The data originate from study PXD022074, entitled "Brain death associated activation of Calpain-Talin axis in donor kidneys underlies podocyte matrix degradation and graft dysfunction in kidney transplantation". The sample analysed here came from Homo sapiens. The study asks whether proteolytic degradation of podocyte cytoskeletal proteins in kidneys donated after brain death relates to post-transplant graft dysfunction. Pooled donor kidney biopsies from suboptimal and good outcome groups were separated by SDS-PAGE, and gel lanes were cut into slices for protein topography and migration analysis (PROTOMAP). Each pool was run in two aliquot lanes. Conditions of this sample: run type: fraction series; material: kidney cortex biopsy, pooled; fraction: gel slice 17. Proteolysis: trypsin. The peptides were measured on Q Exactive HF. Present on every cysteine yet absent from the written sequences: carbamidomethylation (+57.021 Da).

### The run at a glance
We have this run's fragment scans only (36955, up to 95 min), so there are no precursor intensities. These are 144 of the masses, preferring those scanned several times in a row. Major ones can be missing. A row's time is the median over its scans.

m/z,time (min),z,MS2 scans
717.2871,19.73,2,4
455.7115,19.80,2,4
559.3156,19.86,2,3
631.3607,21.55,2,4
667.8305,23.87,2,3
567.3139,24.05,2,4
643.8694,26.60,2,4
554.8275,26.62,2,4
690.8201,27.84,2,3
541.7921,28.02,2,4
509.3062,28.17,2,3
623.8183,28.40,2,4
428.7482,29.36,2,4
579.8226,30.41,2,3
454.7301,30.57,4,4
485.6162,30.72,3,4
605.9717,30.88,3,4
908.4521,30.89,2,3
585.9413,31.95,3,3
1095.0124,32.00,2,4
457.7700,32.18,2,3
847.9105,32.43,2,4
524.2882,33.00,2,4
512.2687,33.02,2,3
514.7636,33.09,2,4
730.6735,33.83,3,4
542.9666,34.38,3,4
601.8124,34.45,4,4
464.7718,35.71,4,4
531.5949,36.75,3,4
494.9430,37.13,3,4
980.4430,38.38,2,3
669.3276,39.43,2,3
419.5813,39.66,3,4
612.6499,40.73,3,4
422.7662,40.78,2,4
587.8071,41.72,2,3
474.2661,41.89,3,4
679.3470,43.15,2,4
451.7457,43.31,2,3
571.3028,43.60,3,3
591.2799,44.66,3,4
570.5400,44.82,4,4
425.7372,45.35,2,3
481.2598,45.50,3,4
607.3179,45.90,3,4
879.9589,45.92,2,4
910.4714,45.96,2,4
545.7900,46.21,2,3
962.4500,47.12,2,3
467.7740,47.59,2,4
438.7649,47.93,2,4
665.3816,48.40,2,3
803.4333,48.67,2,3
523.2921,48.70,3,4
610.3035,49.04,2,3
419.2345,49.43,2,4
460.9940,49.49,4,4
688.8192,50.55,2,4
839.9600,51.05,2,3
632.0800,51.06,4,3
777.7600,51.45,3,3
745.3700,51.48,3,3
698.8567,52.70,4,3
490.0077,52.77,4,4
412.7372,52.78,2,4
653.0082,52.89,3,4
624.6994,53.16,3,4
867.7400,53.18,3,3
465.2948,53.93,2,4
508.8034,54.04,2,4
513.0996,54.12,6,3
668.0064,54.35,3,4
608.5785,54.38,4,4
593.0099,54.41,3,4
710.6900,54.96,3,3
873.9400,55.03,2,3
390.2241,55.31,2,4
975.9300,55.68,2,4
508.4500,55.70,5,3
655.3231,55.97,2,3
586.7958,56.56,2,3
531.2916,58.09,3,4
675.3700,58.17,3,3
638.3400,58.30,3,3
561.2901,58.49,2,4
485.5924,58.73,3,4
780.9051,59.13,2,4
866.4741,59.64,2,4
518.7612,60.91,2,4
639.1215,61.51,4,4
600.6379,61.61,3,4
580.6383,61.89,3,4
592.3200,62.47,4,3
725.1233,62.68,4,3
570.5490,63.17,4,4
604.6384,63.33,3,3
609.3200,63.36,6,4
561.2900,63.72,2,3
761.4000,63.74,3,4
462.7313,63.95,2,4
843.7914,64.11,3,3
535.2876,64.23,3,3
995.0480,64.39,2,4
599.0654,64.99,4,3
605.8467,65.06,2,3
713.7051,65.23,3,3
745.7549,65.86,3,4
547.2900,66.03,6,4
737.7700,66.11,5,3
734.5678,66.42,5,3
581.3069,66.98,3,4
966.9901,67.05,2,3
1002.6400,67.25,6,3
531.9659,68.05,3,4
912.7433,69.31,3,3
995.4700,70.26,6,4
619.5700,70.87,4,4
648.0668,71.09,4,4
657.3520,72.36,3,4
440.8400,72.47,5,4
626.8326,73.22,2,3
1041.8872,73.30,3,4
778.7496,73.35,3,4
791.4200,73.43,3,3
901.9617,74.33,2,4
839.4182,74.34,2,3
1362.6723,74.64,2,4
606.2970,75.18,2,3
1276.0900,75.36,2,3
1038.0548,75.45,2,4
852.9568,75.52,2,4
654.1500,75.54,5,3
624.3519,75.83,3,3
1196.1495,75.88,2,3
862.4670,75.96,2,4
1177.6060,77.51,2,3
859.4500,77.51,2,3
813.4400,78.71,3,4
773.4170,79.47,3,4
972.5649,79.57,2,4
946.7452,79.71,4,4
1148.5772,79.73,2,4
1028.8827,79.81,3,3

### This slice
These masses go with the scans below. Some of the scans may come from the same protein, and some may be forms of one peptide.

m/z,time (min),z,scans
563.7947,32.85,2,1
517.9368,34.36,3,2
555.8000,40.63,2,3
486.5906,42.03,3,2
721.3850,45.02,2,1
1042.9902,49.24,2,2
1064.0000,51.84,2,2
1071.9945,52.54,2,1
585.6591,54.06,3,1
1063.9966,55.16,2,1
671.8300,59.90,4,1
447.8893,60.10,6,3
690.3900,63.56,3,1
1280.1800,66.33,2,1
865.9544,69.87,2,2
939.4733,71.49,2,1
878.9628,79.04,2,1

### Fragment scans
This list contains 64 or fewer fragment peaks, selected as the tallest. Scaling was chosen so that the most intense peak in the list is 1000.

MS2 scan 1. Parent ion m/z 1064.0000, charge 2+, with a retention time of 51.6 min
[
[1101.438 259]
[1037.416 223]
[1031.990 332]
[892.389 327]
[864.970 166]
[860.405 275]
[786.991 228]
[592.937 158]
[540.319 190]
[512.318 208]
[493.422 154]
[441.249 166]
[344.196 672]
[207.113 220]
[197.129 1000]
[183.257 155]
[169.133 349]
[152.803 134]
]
ID: (+26)-LGFPVYSHVDYSNEAM(ox)QK, probability 40%; else none of these, probability 60%
Labelled peaks:
b(2): 197.129
b(3): 344.196
a(2): 169.133
parent-CH4SO++: 1031.990
y(15)++: 892.389
y(15)-CH4SO++: 860.405
y(9): 1101.438
a(5): 512.318
b(5): 540.319
b(4): 441.249

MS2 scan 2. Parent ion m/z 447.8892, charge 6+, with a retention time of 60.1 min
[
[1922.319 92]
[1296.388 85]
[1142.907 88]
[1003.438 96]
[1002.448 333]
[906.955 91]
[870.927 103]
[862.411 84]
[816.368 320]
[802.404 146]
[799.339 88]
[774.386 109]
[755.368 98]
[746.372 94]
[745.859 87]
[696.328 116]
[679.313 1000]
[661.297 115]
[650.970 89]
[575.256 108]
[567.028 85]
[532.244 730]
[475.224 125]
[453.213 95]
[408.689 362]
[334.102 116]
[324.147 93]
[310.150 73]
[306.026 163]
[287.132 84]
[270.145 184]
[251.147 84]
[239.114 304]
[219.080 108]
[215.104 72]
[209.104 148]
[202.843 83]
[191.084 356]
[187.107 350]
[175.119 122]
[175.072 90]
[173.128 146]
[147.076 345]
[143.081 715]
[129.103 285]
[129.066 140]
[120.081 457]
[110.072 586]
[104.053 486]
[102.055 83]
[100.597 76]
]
ID: LSSMDVTHAHLVNKFWHFGGNER, probability 99%
Labelled peaks:
y(6): 679.313
y(5): 532.244
immonium H: 110.072
immonium M: 104.053
immonium F: 120.081
y(7)++: 408.689
internal-SM-CO: 191.084
internal-SS-CO: 147.076
y(8): 1002.448
y(7): 816.368
internal-TH: 239.114
b(3)-H2O: 270.145
internal-HA: 209.104
a(2): 173.128
y(13)++: 802.404
y(4): 475.224
y(1): 175.119
internal-SMD: 334.102
y(11)++: 696.328
y(6)-H2O: 661.297
internal-SM: 219.080
y(9)++: 575.256
y(14)++: 870.927
y(19)+++: 755.368
internal-SS: 175.072
y(7)-NH3: 799.339
y(12)++: 745.859
y(2)-NH3: 287.132
internal-HL: 251.147
y(14)-NH3++: 862.411
immonium E: 102.055
internal-THA: 310.150

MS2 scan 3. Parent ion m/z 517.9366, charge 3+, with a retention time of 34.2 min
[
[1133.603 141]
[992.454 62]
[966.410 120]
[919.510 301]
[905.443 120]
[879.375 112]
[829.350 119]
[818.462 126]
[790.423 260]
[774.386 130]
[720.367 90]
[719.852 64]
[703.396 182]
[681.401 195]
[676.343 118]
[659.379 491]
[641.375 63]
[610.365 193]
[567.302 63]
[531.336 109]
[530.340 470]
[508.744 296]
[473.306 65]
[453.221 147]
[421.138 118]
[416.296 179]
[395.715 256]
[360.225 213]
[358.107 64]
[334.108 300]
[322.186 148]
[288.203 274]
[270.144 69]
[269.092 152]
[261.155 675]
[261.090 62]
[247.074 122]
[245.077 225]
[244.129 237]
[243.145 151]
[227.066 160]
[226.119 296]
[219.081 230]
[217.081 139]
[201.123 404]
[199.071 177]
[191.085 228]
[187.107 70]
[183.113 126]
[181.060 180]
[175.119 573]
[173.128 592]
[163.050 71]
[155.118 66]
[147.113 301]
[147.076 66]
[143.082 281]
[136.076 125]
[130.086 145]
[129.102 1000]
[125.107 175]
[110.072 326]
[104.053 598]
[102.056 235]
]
ID: LSSMDVTHAHLVNK, probability 99%
Labelled peaks:
y(1)-H2O: 129.102
y(2): 261.155
immonium M: 104.053
a(2): 173.128
b(2): 201.123
immonium H: 110.072
y(1): 147.113
y(8): 919.510
internal-SMD: 334.108
y(2)-NH3: 244.129
y(3): 360.225
y(6): 681.401
y(5): 610.365
y(2)-H2O: 243.145
internal-AHL: 322.186
y(1)-NH3: 130.086
y(10): 1133.603
b(2)-H2O: 183.113
y(7): 818.462
y(12)++: 676.343
internal-SSMD: 421.138
b(3)-H2O: 270.144
y(4): 473.306
y(13)++: 719.852
y(10)++: 567.302

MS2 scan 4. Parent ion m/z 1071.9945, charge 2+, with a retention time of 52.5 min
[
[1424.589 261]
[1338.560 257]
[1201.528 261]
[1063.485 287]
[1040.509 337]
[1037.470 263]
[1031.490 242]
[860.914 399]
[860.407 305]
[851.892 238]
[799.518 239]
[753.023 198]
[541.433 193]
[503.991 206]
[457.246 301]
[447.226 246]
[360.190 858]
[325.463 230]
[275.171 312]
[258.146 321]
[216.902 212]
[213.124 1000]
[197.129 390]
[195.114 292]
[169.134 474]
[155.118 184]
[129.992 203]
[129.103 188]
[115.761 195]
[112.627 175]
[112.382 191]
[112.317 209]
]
ID: (ac)-LGFPVYSHVDYSNEAM(ox)QK, probability 35%; else none of these, probability 65%
Labelled peaks:
b(2): 213.124
b(3): 360.190
y(2)-NH3: 258.146
y(2): 275.171
b(4): 457.246
b(2)-H2O: 195.114
parent-NH3++: 1063.485
y(12): 1424.589
internal-PVYS: 447.226
y(1)-H2O: 129.103

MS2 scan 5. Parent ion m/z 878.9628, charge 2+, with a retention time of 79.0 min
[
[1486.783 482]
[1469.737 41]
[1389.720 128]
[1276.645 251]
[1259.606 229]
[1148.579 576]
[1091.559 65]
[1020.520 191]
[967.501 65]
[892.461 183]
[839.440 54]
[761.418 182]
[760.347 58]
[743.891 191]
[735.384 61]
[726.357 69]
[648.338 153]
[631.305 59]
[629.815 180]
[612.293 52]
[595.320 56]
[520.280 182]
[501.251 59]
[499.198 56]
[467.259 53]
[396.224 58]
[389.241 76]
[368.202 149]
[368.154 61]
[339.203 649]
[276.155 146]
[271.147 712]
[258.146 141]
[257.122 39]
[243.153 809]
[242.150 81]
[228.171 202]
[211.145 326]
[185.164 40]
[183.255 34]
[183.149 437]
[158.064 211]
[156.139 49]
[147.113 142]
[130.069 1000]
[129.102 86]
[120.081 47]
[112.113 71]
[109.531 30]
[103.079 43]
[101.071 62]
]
ID: (+26)-MLPLQGAQMLQMLEK, probability 85%; else none of these, probability 15%
Labelled peaks:
a(1): 130.069
a(2): 243.153
b(2): 271.147
internal-PLQ: 339.203
y(10): 1148.579
y(13): 1486.783
internal-LP-CO: 183.149
internal-LP: 211.145
y(11): 1276.645
y(11)-NH3: 1259.606
b(1): 158.064
y(13)++: 743.891
y(8): 1020.520
y(7): 892.461
y(4): 520.280
y(6): 761.418
y(11)-H2O++: 629.815
y(5): 648.338
b(3): 368.202
y(2): 276.155
y(1): 147.113
y(2)-H2O: 258.146
y(12): 1389.720
y(1)-H2O: 129.102
internal-LQ: 242.150
y(3): 389.241
y(9): 1091.559
immonium Q: 101.071
y(13)-NH3++: 735.384
y(5)-NH3: 631.305
internal-QMLQ: 501.251
internal-PLQG: 396.224
internal-PLQGAQ: 595.320
internal-PLQGA: 467.259
y(13)-NH3: 1469.737
internal-QGA: 257.122

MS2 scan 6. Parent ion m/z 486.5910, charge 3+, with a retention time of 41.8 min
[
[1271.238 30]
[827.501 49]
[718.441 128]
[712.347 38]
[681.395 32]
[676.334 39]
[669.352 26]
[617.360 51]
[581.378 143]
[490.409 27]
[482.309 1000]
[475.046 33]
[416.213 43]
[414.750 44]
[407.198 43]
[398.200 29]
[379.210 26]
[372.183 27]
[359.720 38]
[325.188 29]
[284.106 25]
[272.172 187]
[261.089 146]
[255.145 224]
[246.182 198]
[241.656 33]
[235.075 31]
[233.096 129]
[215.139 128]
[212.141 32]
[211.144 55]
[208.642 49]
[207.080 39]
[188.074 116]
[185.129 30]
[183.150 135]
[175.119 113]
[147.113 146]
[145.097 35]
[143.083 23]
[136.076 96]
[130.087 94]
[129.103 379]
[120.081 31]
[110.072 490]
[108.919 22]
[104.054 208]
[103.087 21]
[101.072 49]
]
ID: M(ox)SYTLQHVPIPR, probability 99%
Labelled peaks:
y(4): 482.309
immonium H: 110.072
y(2)-NH3: 255.145
immonium M: 104.054
y(2): 272.172
y(5): 581.378
internal-PI-CO: 183.150
internal-TL: 215.139
y(6): 718.441
y(1): 175.119
immonium Y: 136.076
internal-PI: 211.144
immonium Q: 101.072
a(2): 207.080
b(6)-CH4SO: 676.334
y(6)++: 359.720
y(4)++: 241.656
b(2): 235.075
internal-LQH: 379.210

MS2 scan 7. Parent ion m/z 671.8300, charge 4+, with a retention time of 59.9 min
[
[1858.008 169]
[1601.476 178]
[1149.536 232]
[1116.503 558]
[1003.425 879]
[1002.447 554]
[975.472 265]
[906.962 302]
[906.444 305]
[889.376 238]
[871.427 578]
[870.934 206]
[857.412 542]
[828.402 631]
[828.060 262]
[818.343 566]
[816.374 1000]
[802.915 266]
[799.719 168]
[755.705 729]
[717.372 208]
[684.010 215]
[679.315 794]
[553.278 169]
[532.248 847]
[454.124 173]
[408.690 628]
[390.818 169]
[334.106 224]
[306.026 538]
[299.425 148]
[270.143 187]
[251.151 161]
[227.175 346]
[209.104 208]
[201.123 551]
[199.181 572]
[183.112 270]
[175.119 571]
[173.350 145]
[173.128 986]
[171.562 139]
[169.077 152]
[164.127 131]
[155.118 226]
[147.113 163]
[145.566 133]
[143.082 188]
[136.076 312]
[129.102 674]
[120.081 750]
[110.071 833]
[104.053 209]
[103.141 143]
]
ID: LSSMDVTHAHLVN(deam)KFWHFGGNER selected as M+1, probability 65%; else LSSMDVTHAHLVNKFWHFGGNER selected as M+2, probability 20%
Deamidation and a 13C precursor both add about 1 Da.
Labelled peaks (best match):
y(7): 816.374
a(2): 173.128
y(5): 532.248
immonium H: 110.071
y(6): 679.315
immonium F: 120.081
y(19)+++: 755.705
y(21)+++: 828.402
y(7)++: 408.690
y(14)++: 871.427
y(1): 175.119
y(8): 1002.447
b(2): 201.123
y(22)+++: 857.412
y(15)++: 906.962
b(2)-H2O: 183.112
y(13)++: 802.915
y(16)++: 975.472
y(9): 1149.536
internal-SMD: 334.106
immonium M: 104.053
y(18)+++: 717.372
internal-HA: 209.104
b(3)-H2O: 270.143
internal-HL: 251.151

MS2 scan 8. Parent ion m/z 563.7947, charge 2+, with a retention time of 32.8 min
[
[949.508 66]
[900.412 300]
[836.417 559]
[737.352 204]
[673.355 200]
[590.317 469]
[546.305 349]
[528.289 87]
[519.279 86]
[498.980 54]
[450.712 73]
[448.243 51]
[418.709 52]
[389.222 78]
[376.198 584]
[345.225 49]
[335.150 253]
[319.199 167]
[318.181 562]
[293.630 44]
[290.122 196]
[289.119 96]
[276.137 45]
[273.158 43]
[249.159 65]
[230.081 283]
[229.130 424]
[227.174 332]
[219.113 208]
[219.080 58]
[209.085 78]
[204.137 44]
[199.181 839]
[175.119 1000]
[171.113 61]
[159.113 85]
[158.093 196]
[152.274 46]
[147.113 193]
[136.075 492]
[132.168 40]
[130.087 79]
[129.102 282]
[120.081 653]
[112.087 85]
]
ID: ILYM(ox)AAETAK, probability 99%
Labelled peaks:
a(2): 199.181
y(8)-CH4SO: 836.417
immonium Y: 136.075
y(6): 590.317
b(2): 227.174
y(8): 900.412
y(1)-H2O: 129.102
y(7): 737.352
y(7)-CH4SO: 673.355
y(1): 147.113
y(3): 319.199
y(5): 519.279
y(1)-NH3: 130.087
y(8)++: 450.712
y(9)-CH4SO: 949.508
y(8)-CH4SO++: 418.709
y(4): 448.243

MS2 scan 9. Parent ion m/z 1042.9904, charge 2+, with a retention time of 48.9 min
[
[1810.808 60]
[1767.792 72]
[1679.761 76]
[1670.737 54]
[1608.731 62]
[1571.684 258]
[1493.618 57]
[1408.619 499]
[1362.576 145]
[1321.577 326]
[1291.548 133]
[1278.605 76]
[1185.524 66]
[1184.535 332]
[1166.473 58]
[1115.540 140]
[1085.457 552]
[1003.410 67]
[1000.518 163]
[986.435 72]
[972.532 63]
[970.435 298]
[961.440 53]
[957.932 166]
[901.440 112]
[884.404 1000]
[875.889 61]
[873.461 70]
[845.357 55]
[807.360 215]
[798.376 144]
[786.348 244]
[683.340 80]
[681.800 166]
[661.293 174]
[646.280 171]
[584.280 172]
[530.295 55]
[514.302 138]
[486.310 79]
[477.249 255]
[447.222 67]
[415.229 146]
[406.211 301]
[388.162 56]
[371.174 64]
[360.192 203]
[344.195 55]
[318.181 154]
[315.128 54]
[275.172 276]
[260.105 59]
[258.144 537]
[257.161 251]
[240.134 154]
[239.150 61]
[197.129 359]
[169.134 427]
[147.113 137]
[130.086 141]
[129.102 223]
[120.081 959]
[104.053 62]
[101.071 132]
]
ID: LGFPVYSHVDYSNEAMQK, probability 99%
Labelled peaks:
y(15)++: 884.404
immonium F: 120.081
y(9): 1085.457
y(2)-NH3: 258.144
y(12): 1408.619
internal-PV-CO: 169.134
internal-PV: 197.129
y(10): 1184.535
y(11): 1321.577
y(3): 406.211
y(8): 970.435
y(2): 275.172
y(13): 1571.684
y(4): 477.249
y(2)-H2O: 257.161
y(13)++: 786.348
y(1)-H2O: 129.102
y(7): 807.360
internal-PVY: 360.192
y(11)++: 661.293
internal-PVYSH: 584.280
y(16)++: 957.932
b(9): 1000.518
b(3): 318.181
b(4): 415.229
y(1)-NH3: 130.086
b(10): 1115.540
b(5): 514.302
y(1): 147.113
immonium Q: 101.071
b(8): 901.440
b(12)++: 683.340
a(5): 486.310
b(15): 1679.761
b(11): 1278.605
y(17)++: 986.435
y(15): 1767.792
a(8): 873.461
internal-PVYS: 447.222
a(9): 972.532
immonium M: 104.053
b(14): 1608.731
y(15)-NH3++: 875.889
b(16): 1810.808
internal-MQ: 260.105
internal-YSH: 388.162
internal-FPV: 344.195
y(14): 1670.737
internal-NEA: 315.128
b(17)-NH3++: 961.440

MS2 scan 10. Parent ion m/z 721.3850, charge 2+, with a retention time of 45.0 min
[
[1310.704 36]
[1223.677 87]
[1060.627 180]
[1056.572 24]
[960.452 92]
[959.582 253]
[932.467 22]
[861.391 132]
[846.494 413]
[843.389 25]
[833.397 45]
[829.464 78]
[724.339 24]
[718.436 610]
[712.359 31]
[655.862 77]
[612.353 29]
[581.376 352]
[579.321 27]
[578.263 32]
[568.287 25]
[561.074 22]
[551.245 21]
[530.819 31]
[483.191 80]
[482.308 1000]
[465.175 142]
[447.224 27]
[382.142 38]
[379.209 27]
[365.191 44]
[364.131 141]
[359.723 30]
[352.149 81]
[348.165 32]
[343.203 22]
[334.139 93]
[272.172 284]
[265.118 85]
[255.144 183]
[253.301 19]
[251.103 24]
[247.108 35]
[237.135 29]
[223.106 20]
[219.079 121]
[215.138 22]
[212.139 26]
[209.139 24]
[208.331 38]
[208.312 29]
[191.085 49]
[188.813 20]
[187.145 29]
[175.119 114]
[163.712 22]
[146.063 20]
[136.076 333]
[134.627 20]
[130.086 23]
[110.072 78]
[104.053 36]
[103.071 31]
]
Compared with scan 6, this peptide measures about 16.00 Da lighter. Recurring here: that scan's y(1), y(2), y(4), y(5), y(6) and y(6)++. Shifted by that mass: scan 6's b(2) to 219.079.
ID: MSYTLQHVPIPR, probability 99%
Labelled peaks:
y(4): 482.308
y(6): 718.436
y(7): 846.494
y(5): 581.376
immonium Y: 136.076
y(2): 272.172
y(8): 959.582
y(2)-NH3: 255.144
y(9): 1060.627
b(4)-H2O: 465.175
b(3)-H2O: 364.131
b(7): 861.391
b(2): 219.079
y(1): 175.119
internal-SYT-H2O: 334.139
b(8): 960.452
y(10): 1223.677
internal-YT: 265.118
internal-SYT: 352.149
b(4): 483.191
y(7)-NH3: 829.464
immonium H: 110.072
y(11)++: 655.862
a(2): 191.085
a(7): 833.397
internal-QHV: 365.191
b(3): 382.142
immonium M: 104.053
y(11): 1310.704
internal-YT-H2O: 247.108
b(5)-H2O: 578.263
y(9)++: 530.819
y(6)++: 359.723
internal-HV: 237.135
internal-TL-CO: 187.145
y(10)++: 612.353
internal-LQH: 379.209
b(7)-H2O: 843.389
b(6): 724.339
internal-SY: 251.103
internal-HV-CO: 209.139
internal-TL: 215.138
a(8): 932.467
internal-SY-CO: 223.106

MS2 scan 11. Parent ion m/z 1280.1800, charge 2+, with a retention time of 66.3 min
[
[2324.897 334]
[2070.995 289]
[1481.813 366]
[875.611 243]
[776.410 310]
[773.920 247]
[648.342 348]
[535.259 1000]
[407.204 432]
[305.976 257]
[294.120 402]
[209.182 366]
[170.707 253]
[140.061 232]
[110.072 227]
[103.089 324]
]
ID: (fo)-QHLQIQSSQPSLNEAIQNLAAIK, probability 40%; else none of these, probability 60%
Labelled peaks:
b(4): 535.259
b(3): 407.204
b(2): 294.120
y(14): 1481.813
b(5): 648.342
b(6): 776.410
immonium H: 110.072

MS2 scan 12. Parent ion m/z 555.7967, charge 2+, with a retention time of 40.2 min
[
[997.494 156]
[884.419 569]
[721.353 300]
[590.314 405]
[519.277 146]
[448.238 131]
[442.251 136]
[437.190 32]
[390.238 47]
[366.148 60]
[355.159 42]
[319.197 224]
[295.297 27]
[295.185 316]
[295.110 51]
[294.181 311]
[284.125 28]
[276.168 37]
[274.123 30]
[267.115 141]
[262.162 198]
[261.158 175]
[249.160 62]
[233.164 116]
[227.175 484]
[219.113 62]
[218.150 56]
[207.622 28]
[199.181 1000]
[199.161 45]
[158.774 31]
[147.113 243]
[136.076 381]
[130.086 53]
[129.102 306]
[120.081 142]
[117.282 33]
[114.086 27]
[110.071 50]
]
Relative to scan 8, the neutral mass is about 16.00 Da lighter. Recurring here: that scan's b(2), y(1), y(3), y(4), y(5) and y(6). Moved by the same mass: scan 8's y(7) to 721.353, y(8) to 884.419.
ID: ILYMAAETAK, probability 99%
Labelled peaks:
a(2): 199.181
y(8): 884.419
b(2): 227.175
y(6): 590.314
immonium Y: 136.076
y(1)-H2O: 129.102
y(7): 721.353
y(1): 147.113
y(3): 319.197
y(9): 997.494
y(5): 519.277
internal-YM-CO: 267.115
y(4): 448.238
internal-YMA: 366.148
y(2): 218.150
y(1)-NH3: 130.086
internal-YM: 295.110
b(3): 390.238
internal-MAA: 274.123

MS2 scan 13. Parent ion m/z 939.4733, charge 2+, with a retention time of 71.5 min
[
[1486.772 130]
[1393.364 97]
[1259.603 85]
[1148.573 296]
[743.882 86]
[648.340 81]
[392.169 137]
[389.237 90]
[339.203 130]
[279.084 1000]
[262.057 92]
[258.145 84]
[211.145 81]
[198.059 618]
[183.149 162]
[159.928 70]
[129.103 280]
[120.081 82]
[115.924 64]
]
Against scan 5, this peptide measures about 121.02 Da heavier. The peaks in common include that scan's y(3), y(5), y(10), y(13) and y(13)++. Moved by the same mass: that scan's b(1) to 279.084 (b(2) here), b(2) to 392.169 (b(3) here).
ID: MM(ox)LPLQGAQMLQMLEK, probability 60%; else M(ox)MLPLQGAQMLQMLEK, probability 30%
The site of the modification is ambiguous.
Labelled peaks (best match):
b(2): 279.084
y(10): 1148.573
y(1)-H2O: 129.103
internal-LP-CO: 183.149
b(3): 392.169
internal-PLQ: 339.203
y(13): 1486.772
y(3): 389.237
y(13)++: 743.882
y(11)-NH3: 1259.603
y(2)-H2O: 258.145
internal-LP: 211.145
y(5): 648.340

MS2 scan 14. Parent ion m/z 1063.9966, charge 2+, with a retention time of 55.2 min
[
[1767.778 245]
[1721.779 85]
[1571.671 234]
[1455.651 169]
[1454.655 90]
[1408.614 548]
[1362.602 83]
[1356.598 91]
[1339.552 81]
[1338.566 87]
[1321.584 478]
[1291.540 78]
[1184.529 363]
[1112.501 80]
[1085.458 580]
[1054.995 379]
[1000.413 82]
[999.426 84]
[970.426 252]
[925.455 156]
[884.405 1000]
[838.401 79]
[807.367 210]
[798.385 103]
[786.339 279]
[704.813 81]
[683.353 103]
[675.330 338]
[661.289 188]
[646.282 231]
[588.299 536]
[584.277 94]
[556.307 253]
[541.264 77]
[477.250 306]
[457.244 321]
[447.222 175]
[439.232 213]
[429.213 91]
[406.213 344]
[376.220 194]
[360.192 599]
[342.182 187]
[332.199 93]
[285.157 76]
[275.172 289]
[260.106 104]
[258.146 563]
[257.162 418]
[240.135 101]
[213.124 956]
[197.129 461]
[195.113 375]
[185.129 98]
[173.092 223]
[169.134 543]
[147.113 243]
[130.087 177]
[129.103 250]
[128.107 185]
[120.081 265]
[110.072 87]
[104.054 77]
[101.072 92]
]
Against scan 9, the neutral mass is about 42.01 Da heavier. Shared peaks include scan 9's y(9), y(10), y(11), y(11)++, y(12), y(13), y(13)++ and y(15)++. Shifted by that mass: that scan's b(3) to 360.192, b(4) to 457.244, b(5) to 556.307, b(15) to 1721.779.
ID: (ac)-LGFPVYSHVDYSNEAMQK, probability 85%; else none of these, probability 15%
Labelled peaks:
y(15)++: 884.405
b(2): 213.124
b(3): 360.192
y(9): 1085.458
y(2)-NH3: 258.146
y(12): 1408.614
internal-PV-CO: 169.134
y(11): 1321.584
internal-PV: 197.129
y(2)-H2O: 257.162
parent-H2O++: 1054.995
b(2)-H2O: 195.113
y(10): 1184.529
y(3): 406.213
b(4): 457.244
y(4): 477.250
y(2): 275.172
y(13)++: 786.339
immonium F: 120.081
b(5): 556.307
y(8): 970.426
y(1)-H2O: 129.103
y(1): 147.113
y(13): 1571.671
b(4)-H2O: 439.232
y(7): 807.367
y(11)++: 661.289
b(3)-H2O: 342.182
a(1): 128.107
y(1)-NH3: 130.087
internal-PVYS: 447.222
b(8)-H2O: 925.455
internal-MQ: 260.106
internal-PVYSHV: 683.353
a(2): 185.129
a(3): 332.199
immonium Q: 101.072
immonium H: 110.072
b(15): 1721.779
y(12)++: 704.813
immonium M: 104.054

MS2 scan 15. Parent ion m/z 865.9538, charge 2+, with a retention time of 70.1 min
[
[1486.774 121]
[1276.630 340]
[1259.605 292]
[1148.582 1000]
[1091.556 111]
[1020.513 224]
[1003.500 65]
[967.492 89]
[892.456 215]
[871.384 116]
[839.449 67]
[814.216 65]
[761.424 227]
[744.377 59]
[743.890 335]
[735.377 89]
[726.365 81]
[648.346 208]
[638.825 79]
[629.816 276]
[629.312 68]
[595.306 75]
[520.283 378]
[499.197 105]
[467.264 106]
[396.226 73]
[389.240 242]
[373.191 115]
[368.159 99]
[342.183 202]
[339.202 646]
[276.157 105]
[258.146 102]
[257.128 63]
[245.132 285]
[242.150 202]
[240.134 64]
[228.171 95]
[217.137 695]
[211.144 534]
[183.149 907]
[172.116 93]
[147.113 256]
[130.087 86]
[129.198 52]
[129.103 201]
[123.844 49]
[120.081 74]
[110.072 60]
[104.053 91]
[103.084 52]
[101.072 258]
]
Compared with scan 5, the neutral mass is about 26.02 Da lighter. Shared peaks include scan 5's y(6), y(7), y(8), y(9), y(10), y(11), y(13) and y(13)++. Moved by the same mass: that scan's b(2) to 245.132, b(3) to 342.183.
ID: MLPLQGAQMLQMLEK, probability 99%
Labelled peaks:
y(10): 1148.582
internal-LP-CO: 183.149
a(2): 217.137
internal-PLQ: 339.202
internal-LP: 211.144
y(4): 520.283
y(11): 1276.630
y(13)++: 743.890
y(11)-NH3: 1259.605
b(2): 245.132
y(11)-H2O++: 629.816
immonium Q: 101.072
y(1): 147.113
y(3): 389.240
y(6): 761.424
y(8): 1020.513
y(7): 892.456
y(5): 648.346
internal-LQ: 242.150
b(3): 342.183
y(1)-H2O: 129.103
y(13): 1486.774
internal-QML: 373.191
y(9): 1091.556
internal-PLQGA: 467.264
y(2): 276.157
y(2)-H2O: 258.146
immonium M: 104.053
y(13)-NH3++: 735.377
y(1)-NH3: 130.087
y(11)++: 638.825
internal-PLQG: 396.226
b(8): 839.449
y(8)-NH3: 1003.500

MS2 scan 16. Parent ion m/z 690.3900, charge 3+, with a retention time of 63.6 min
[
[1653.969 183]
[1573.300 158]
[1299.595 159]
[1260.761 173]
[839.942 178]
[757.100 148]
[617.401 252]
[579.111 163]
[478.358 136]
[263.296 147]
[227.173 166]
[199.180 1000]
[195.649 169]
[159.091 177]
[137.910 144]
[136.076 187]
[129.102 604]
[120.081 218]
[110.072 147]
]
ID: ILYM(ox)AAETAKELTPFLLK selected as M+1, probability 60%; else none of these, probability 40%
Labelled peaks:
a(2): 199.180
y(1)-H2O: 129.102
y(5): 617.401
immonium F: 120.081
immonium Y: 136.076
y(15)++: 839.942
y(11): 1260.761
b(2): 227.173

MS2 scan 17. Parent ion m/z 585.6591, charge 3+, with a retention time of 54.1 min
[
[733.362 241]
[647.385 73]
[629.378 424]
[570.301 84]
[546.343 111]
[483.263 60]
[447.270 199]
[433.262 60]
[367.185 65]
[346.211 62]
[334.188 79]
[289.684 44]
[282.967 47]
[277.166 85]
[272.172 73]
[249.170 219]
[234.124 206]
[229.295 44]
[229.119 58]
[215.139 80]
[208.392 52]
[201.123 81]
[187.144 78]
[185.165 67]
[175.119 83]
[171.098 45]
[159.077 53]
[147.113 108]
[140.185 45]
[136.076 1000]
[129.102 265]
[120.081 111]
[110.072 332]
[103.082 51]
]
ID: (+26)-LHGLVTYVIYSHAQK, probability 90%
Labelled peaks:
immonium Y: 136.076
b(6)-H2O: 629.378
immonium H: 110.072
y(1)-H2O: 129.102
y(6): 733.362
a(2): 249.170
b(4): 447.270
b(5): 546.343
y(1): 147.113
b(2): 277.166
y(5): 570.301
internal-VT: 201.123
b(3): 334.188
b(6): 647.385
y(6)++: 367.185
y(3): 346.211
y(4): 483.263

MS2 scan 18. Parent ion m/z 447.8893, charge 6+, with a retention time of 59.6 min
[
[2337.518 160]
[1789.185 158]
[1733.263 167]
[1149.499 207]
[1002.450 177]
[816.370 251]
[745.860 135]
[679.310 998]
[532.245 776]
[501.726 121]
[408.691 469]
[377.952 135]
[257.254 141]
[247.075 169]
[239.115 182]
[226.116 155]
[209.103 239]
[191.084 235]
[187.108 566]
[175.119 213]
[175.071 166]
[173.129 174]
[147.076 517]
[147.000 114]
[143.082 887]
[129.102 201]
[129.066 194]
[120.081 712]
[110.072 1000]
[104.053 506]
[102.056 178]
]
The same precursor as scan 2 and at about the same time. Shared peaks include that scan's y(1), y(5), y(6), y(7), y(7)++, y(8) and y(12)++.
ID: LSSMDVTHAHLVNKFWHFGGNER, probability 90%
Labelled peaks:
immonium H: 110.072
y(6): 679.310
y(5): 532.245
immonium F: 120.081
internal-SS-CO: 147.076
immonium M: 104.053
y(7)++: 408.691
y(7): 816.370
internal-HA: 209.103
y(1): 175.119
y(9): 1149.499
internal-TH: 239.115
immonium E: 102.056
y(8): 1002.450
a(2): 173.129
internal-MD: 247.075
internal-SS: 175.071
y(12)++: 745.860
y(8)++: 501.726

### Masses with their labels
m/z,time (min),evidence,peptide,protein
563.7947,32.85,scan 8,ILYM(ox)AAETAK,GLYAT
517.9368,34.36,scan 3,LSSMDVTHAHLVNK,GLYAT
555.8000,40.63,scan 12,ILYMAAETAK,GLYAT
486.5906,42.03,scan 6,M(ox)SYTLQHVPIPR,GLYAT
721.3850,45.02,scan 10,MSYTLQHVPIPR,GLYAT
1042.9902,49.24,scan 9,LGFPVYSHVDYSNEAMQK,GLYAT
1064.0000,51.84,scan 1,(+26)-LGFPVYSHVDYSNEAM(ox)QK (only a guess),"GLYAT, if the peptide is right"
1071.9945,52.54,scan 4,(ac)-LGFPVYSHVDYSNEAM(ox)QK (only a guess),"GLYAT, if the peptide is right"
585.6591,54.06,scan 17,(+26)-LHGLVTYVIYSHAQK,GLYAT
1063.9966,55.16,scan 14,(ac)-LGFPVYSHVDYSNEAMQK,GLYAT
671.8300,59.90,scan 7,LSSMDVTHAHLVN(deam)KFWHFGGNER selected as M+1 (uncertain),GLYAT
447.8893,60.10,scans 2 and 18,LSSMDVTHAHLVNKFWHFGGNER,GLYAT
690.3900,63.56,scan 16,ILYM(ox)AAETAKELTPFLLK selected as M+1 (uncertain),"GLYAT, if the peptide is right"
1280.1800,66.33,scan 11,(fo)-QHLQIQSSQPSLNEAIQNLAAIK (only a guess),"GLYAT, if the peptide is right"
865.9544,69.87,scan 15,MLPLQGAQMLQMLEK,GLYAT
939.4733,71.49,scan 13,MM(ox)LPLQGAQMLQMLEK (site uncertain),GLYAT
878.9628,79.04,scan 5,(+26)-MLPLQGAQMLQMLEK,GLYAT

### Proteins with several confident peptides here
- Scans 2, 3, 5, 6, 7, 8, 9, 10, 12, 13, 14, 15, 17 and 18: 8 peptides of Glycine N-acyltransferase (GLYAT, Q6IB77). These scans cover residues 1-16, 132-141, 170-192, 239-253 and 257-286 of its 296 residues. Scans 1, 4, 11 and 16 may belong here too.